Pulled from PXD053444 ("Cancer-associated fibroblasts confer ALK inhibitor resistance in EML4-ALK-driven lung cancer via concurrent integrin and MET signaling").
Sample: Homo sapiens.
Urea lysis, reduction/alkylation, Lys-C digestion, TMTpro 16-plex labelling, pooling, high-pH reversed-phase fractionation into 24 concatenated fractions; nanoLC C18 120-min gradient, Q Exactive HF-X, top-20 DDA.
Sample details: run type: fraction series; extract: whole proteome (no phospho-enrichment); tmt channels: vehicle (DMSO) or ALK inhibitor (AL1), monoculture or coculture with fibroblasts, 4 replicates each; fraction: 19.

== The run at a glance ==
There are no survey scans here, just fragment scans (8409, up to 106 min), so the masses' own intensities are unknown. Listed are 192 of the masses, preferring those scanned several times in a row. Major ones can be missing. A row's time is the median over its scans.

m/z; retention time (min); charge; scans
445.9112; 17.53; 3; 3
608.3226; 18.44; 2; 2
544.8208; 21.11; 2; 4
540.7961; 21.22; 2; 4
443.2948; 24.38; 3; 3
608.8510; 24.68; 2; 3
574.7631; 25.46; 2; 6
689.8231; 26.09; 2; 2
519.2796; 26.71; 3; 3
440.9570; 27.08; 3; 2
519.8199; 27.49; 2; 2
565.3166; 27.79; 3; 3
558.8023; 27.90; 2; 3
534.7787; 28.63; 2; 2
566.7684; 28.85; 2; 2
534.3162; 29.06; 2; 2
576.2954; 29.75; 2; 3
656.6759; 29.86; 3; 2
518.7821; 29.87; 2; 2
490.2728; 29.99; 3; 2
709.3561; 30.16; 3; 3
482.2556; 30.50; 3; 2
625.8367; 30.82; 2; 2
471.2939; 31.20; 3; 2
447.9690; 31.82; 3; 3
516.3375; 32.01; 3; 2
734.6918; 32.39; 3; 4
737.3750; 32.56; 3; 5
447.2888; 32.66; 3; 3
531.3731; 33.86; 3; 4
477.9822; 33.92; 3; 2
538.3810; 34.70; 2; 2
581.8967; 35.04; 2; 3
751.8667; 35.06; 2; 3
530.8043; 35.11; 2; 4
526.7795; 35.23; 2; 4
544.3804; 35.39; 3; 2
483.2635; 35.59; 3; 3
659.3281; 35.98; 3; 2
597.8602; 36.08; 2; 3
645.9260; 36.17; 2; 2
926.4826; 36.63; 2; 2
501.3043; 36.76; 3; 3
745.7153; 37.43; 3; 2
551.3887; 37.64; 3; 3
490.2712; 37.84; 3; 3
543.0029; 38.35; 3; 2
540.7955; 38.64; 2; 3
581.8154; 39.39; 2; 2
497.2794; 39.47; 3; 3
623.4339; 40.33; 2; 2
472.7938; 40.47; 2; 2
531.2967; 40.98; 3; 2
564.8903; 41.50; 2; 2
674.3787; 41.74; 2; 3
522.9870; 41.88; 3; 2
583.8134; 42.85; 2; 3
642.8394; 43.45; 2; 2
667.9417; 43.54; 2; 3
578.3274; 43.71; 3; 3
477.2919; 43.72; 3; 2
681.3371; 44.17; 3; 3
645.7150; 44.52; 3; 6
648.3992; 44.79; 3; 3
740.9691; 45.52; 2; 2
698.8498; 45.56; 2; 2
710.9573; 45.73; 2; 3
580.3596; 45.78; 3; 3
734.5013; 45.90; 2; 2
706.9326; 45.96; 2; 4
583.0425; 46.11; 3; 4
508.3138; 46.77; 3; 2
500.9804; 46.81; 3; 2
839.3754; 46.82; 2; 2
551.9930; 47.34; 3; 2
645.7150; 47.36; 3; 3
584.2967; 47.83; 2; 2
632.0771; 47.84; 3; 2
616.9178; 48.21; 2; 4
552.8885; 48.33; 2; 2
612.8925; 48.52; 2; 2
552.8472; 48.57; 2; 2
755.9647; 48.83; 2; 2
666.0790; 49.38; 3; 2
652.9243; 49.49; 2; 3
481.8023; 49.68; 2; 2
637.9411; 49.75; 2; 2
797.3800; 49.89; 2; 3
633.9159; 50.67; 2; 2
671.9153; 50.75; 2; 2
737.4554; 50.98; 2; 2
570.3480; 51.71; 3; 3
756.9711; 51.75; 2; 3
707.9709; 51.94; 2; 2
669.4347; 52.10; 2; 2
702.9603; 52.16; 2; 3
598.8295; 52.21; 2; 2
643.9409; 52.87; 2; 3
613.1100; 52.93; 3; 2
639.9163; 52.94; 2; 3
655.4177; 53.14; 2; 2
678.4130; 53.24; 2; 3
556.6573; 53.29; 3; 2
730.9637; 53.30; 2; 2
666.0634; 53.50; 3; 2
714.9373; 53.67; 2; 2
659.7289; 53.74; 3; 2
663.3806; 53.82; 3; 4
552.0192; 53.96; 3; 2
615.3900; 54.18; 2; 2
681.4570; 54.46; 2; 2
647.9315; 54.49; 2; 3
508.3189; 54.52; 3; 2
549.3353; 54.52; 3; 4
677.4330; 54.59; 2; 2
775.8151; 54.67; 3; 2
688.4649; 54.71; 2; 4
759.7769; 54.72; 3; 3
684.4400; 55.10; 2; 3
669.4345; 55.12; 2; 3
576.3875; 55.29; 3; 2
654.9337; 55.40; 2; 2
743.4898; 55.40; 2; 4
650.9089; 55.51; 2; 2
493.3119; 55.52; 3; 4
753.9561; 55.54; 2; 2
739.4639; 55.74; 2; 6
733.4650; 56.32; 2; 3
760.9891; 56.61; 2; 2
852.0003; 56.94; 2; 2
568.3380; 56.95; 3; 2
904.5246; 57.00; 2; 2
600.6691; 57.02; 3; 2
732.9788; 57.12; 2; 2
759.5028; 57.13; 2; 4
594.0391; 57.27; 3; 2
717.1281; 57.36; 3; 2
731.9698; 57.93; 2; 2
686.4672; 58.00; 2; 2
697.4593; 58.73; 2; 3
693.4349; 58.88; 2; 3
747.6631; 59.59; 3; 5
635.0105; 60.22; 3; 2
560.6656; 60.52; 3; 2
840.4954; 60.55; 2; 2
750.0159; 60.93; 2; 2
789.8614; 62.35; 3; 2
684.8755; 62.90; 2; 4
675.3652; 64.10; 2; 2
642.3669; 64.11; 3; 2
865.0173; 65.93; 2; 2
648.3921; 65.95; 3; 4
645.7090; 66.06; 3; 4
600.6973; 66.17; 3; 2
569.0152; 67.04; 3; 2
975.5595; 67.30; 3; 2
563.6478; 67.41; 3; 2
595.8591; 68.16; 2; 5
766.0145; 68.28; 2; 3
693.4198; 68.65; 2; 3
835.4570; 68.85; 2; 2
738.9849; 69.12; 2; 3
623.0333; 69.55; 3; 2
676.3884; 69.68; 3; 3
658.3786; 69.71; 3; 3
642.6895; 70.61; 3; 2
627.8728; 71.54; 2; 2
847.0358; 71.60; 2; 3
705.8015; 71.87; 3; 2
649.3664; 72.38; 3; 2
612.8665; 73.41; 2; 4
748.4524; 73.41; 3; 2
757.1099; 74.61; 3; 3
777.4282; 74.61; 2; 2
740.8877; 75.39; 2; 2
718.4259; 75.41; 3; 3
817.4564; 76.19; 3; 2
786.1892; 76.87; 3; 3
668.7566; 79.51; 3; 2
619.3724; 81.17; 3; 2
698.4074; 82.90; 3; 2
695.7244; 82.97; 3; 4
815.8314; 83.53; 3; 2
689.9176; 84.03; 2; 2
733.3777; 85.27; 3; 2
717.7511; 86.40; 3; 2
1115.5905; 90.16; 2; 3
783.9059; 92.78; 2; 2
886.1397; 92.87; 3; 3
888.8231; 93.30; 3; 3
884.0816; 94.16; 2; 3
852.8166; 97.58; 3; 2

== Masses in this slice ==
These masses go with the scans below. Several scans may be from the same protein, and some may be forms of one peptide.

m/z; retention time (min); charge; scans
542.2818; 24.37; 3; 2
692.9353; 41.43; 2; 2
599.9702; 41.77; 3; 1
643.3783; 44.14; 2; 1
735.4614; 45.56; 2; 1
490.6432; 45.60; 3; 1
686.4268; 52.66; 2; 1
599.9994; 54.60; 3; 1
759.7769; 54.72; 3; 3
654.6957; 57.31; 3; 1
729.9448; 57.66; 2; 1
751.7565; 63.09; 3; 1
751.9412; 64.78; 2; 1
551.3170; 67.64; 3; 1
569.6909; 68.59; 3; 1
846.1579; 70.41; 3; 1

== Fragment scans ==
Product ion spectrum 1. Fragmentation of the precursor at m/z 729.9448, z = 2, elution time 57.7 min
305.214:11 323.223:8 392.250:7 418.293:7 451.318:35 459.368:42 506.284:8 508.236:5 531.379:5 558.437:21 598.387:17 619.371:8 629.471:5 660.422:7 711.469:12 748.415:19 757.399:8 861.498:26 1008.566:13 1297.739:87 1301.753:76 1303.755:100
Assigned peaks: y1 = 451.318, y2 = 598.387, y3 = 711.469, b1 = 392.250, b2 = 506.284, b3 = 619.371, b4 = 748.415, b5 = 861.498, b6 = 1008.566, whole tag = 305.214
Sequence: [+304.2071]-SNLELFK[+304.2071]
Est. probability: 0.98
Protein: U2 snRNP-associated SURP motif-containing protein (U2SURP, O15042)

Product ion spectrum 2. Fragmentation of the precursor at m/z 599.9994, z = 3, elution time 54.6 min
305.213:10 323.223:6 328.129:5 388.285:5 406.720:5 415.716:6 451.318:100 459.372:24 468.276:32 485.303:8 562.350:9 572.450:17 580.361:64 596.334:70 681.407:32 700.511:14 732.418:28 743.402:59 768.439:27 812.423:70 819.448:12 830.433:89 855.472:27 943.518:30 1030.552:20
Assigned peaks: y1 = 451.318, y2 = 580.361, y3 = 681.407, y4 = 768.439, y5 = 855.472, b1 = 468.276, b2 = 596.334, b3 = 743.402, b4 = 830.433, b5 = 943.518, b6 = 1030.552, y2-H2O = 562.350, b4-H2O = 812.423, whole tag = 305.213
Sequence: [+304.2071]-YQFSLSSTEK[+304.2071]
Est. probability: 0.99
Protein: Endoplasmic reticulum aminopeptidase 1 (ERAP1, Q9NZ08)

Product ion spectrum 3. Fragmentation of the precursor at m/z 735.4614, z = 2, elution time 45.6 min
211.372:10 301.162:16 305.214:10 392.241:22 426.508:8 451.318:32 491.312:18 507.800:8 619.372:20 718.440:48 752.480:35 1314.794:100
Assigned peaks: y1 = 451.318, y4 = 752.480, b1 = 392.241, b2 = 491.312, b3 = 619.372, b4 = 718.440, whole tag = 305.214
Sequence: [+304.2071]-SVQVSTLK[+304.2071]
Est. probability: 0.99
Protein: Actin-related protein 2/3 complex subunit 1A (ARPC1A, Q92747)

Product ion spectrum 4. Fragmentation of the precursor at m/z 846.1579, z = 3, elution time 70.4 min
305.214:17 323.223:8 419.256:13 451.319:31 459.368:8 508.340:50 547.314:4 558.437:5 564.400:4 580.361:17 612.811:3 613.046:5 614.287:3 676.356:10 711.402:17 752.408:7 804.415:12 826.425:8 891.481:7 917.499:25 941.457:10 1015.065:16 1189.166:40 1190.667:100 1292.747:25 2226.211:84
Assigned peaks: y1 = 451.319, y2 = 508.340, y4 = 752.408, y9 = 1292.747, b1 = 419.256, b2 = 547.314, b3 = 676.356, b4 = 804.415, b5 = 917.499, b15²⁺ = 1015.065, y5-NH3 = 891.481, whole tag = 305.214
Sequence: [+304.2071]-NQEQLLTLASILREDGK[+304.2071]
Est. probability: 0.99
Protein: Heme-binding protein 2 (HEBP2, Q9Y5Z4)

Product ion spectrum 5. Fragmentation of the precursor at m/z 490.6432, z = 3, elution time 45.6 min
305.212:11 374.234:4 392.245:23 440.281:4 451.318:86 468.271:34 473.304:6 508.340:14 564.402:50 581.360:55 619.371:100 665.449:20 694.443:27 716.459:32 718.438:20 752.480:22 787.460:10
Same neutral mass as scan 3, at another charge and at about the same time. Shared peaks include that scan's b1, b3, b4, y1 and y4.
Assigned peaks: y1 = 451.318, y2 = 564.402, y3 = 665.449, y4 = 752.480, b1 = 392.245, b3 = 619.371, b4 = 718.438, b2-H2O = 473.304, b5-H2O = 787.460, whole tag = 305.212
Sequence: [+304.2071]-SVQVSTLK[+304.2071]
Est. probability: 0.99
Protein: Actin-related protein 2/3 complex subunit 1A (ARPC1A, Q92747)

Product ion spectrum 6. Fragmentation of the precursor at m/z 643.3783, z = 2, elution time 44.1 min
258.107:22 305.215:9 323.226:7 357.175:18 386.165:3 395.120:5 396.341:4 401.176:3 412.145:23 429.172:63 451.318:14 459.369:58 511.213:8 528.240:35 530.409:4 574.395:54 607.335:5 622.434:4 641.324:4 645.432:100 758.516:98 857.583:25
Assigned peaks: none
Sequence: no confident match

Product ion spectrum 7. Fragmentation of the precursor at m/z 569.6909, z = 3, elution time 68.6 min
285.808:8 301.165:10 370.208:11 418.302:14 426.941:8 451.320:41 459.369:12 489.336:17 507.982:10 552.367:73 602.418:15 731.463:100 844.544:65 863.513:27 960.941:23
Assigned peaks: y1 = 451.320, y2 = 552.367, y5 = 863.513, b1 = 418.302, b2 = 489.336, b3 = 602.418, b4 = 731.463, b5 = 844.544
Sequence: [+304.2071]-LALELPDVTK[+304.2071]
Est. probability: 0.99
Protein: Regulator of microtubule dynamics protein 3 (RMDN3, Q96TC7)

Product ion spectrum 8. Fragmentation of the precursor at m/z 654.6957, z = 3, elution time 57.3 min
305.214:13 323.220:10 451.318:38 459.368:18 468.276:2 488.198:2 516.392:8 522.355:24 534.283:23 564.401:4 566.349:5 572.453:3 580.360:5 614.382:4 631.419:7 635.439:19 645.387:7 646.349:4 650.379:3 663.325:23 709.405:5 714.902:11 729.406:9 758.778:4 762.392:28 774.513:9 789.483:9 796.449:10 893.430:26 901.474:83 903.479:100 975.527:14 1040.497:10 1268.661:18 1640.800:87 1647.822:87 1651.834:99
Assigned peaks: y1 = 451.318, y2 = 522.355, y3 = 635.439, y8²⁺ = 650.379, y9²⁺ = 714.902, b3 = 534.283, b4 = 663.325, b5 = 762.392, b6 = 893.430, b7 = 1040.497, y4-NH3 = 774.513, whole tag = 305.214
Sequence: [+304.2071]-GGDEVMFMRIAK[+304.2071]
Est. probability: 0.99
Protein: Translocation protein SEC63 homolog (SEC63, Q9UGP8)

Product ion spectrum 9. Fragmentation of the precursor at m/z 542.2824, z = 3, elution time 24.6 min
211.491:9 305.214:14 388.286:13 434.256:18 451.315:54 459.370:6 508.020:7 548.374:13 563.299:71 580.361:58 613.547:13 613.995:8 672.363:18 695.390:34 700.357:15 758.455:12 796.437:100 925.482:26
Assigned peaks: y1 = 451.315, y2 = 580.361, y3 = 695.390, y4 = 796.437, y5 = 925.482, b1 = 434.256, b2 = 563.299, b3 = 700.357, a3 = 672.363, whole tag = 305.214
Sequence: [+304.2071]-EEHETDEK[+304.2071]
Est. probability: 0.99
Protein: U2 snRNP-associated SURP motif-containing protein (U2SURP, O15042)

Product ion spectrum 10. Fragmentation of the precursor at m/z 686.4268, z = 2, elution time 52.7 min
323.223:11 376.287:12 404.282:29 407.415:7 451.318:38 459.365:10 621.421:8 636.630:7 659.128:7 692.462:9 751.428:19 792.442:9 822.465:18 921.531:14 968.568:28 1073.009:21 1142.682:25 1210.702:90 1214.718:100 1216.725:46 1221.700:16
Assigned peaks: y1 = 451.318, y3 = 621.421, y4 = 692.462, y6 = 968.568, b1 = 404.282, b4 = 751.428, b5 = 822.465, b6 = 921.531, a1 = 376.287
Sequence: [+304.2071]-VFEAAVK[+304.2071]
Est. probability: 0.99
Protein: Beta-secretase 1 (BACE1, P56817)

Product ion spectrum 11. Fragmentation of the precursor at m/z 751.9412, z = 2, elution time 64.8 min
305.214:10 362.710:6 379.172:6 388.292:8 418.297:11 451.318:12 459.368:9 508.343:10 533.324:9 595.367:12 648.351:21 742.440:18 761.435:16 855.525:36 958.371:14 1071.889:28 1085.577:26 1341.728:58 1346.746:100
Assigned peaks: y1 = 451.318, y2 = 508.343, y3 = 595.367, y4 = 742.440, y5 = 855.525, y7 = 1085.577, b1 = 418.297, b2 = 533.324, b3 = 648.351, b4 = 761.435, whole tag = 305.214
Sequence: [+304.2071]-IDDLFSGK[+304.2071]
Est. probability: 0.99
Protein: CD81 antigen (CD81, P60033)

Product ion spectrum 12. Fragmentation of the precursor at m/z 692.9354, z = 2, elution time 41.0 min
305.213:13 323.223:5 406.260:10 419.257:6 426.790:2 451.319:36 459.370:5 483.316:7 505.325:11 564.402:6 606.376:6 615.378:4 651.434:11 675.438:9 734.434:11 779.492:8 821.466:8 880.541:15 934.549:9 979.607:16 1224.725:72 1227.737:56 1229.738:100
Assigned peaks: y1 = 451.319, y2 = 564.402, y3 = 651.434, y4 = 779.492, y5 = 880.541, y6 = 979.607, b1 = 406.260, b2 = 505.325, b3 = 606.376, b4 = 734.434, b5 = 821.466, b6 = 934.549, whole tag = 305.213
Sequence: [+304.2071]-TVTQSLK[+304.2071]
Est. probability: 0.99
Protein: Tumor necrosis factor receptor superfamily member 11B (TNFRSF11B, O00300)

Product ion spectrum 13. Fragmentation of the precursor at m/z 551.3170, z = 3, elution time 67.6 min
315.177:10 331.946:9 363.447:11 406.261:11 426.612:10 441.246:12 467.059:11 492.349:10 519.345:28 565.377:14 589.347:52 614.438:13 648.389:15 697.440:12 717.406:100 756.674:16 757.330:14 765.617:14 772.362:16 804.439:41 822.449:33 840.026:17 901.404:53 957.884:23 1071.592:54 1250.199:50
Assigned peaks: y5 = 589.347, y6 = 717.406, b1 = 406.261, b2 = 519.345, b3 = 648.389, b5 = 822.449, b5-H2O = 804.439
Sequence: [+304.2071]-TLESSIQGLRIM
Est. probability: 0.99
Protein: Actin-related protein 2/3 complex subunit 1A (ARPC1A, Q92747)

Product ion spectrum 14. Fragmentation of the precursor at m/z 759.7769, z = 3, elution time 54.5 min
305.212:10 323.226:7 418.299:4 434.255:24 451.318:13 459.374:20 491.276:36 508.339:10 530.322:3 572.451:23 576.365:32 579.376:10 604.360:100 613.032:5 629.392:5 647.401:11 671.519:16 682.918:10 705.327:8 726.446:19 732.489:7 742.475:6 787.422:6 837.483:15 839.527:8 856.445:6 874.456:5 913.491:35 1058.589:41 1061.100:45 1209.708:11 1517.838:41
Assigned peaks: y1 = 451.318, y2 = 508.339, y3 = 579.376, y4 = 726.446, y5 = 839.527, y9²⁺ = 682.918, y12²⁺ = 837.483, b1 = 434.255, b2 = 491.276, b3 = 604.360, b6 = 913.491, a3 = 576.365, whole tag = 305.212
Sequence: [+304.2071]-EGIPPDQQRLIFAGK[+304.2071]
Est. probability: 0.99
Protein: Ubiquitin-ribosomal protein eL40 fusion protein (UBA52, P62987) (or a close relative)

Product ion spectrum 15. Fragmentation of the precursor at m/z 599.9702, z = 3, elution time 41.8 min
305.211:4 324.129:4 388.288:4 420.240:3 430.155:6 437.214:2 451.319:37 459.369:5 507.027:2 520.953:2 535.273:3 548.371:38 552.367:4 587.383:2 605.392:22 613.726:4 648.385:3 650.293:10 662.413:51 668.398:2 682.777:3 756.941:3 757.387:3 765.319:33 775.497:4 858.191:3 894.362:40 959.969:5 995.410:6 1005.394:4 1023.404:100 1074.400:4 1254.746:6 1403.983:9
Assigned peaks: y1 = 451.319, y2 = 548.371, y3 = 605.392, y4 = 662.413, y5 = 775.497, b1 = 420.240, b3 = 650.293, b4 = 765.319, b5 = 894.362, b6 = 1023.404, y3-H2O = 587.383, b6-H2O = 1005.394, a6 = 995.410, whole tag = 305.211
Sequence: [+304.2071]-DDDDEEIGGPK[+304.2071]
Est. probability: 0.99
Protein: N-alpha-acetyltransferase 15, NatA auxiliary subunit (NAA15, Q9BXJ9)

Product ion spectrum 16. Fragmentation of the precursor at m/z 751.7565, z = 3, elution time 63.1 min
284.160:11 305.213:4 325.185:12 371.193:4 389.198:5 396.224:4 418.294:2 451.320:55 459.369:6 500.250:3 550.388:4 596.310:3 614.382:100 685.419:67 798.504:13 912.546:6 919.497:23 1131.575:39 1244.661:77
Assigned peaks: y1 = 451.320, y2 = 614.382, y3 = 685.419, y4 = 798.504, y5 = 912.546, b4 = 389.198, b8 = 919.497, b10 = 1131.575, b11 = 1244.661, b3-H2O = 284.160, b4-H2O = 371.193, internal LPN = 325.185, internal PNLA = 396.224, whole tag = 305.213
Sequence: TSLSFLNRPDLPNLAYK[+304.2071]
Est. probability: 0.99
Protein: Palmitoyl-protein thioesterase ABHD10, mitochondrial (ABHD10, Q9NUJ1)

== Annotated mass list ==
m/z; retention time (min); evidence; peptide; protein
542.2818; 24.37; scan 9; [+304.2071]-EEHETDEK[+304.2071]; U2SURP
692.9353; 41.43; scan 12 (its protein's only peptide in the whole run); [+304.2071]-TVTQSLK[+304.2071]; TNFRSF11B (rests on one peptide)
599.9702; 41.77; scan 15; [+304.2071]-DDDDEEIGGPK[+304.2071]; NAA15
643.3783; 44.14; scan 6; unknown; -
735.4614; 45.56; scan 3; [+304.2071]-SVQVSTLK[+304.2071]; ARPC1A
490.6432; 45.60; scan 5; [+304.2071]-SVQVSTLK[+304.2071]; ARPC1A
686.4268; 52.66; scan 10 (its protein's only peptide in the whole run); [+304.2071]-VFEAAVK[+304.2071]; BACE1 (rests on one peptide)
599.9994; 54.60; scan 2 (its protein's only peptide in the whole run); [+304.2071]-YQFSLSSTEK[+304.2071]; ERAP1 (rests on one peptide)
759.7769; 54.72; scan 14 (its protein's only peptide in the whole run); [+304.2071]-EGIPPDQQRLIFAGK[+304.2071]; UBA52 (or a close relative) (rests on one peptide)
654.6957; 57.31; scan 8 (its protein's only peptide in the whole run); [+304.2071]-GGDEVMFMRIAK[+304.2071]; SEC63 (rests on one peptide)
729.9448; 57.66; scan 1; [+304.2071]-SNLELFK[+304.2071]; U2SURP
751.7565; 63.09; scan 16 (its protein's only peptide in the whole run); TSLSFLNRPDLPNLAYK[+304.2071]; ABHD10 (rests on one peptide)
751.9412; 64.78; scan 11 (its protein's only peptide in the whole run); [+304.2071]-IDDLFSGK[+304.2071]; CD81 (rests on one peptide)
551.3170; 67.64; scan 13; [+304.2071]-TLESSIQGLRIM; ARPC1A
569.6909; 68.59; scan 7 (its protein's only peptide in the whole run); [+304.2071]-LALELPDVTK[+304.2071]; RMDN3 (rests on one peptide)
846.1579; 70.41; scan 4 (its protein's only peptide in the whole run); [+304.2071]-NQEQLLTLASILREDGK[+304.2071]; HEBP2 (rests on one peptide)

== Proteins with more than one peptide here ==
- Scans 1 and 9: 2 peptides of U2 snRNP-associated SURP motif-containing protein (U2SURP, O15042). These scans cover residues 146-153 and 202-208 of its 1029 residues.
- Scans 3, 5 and 13: 2 peptides of Actin-related protein 2/3 complex subunit 1A (ARPC1A, Q92747). These scans cover residues 236-243 and 359-370 of its 370 residues.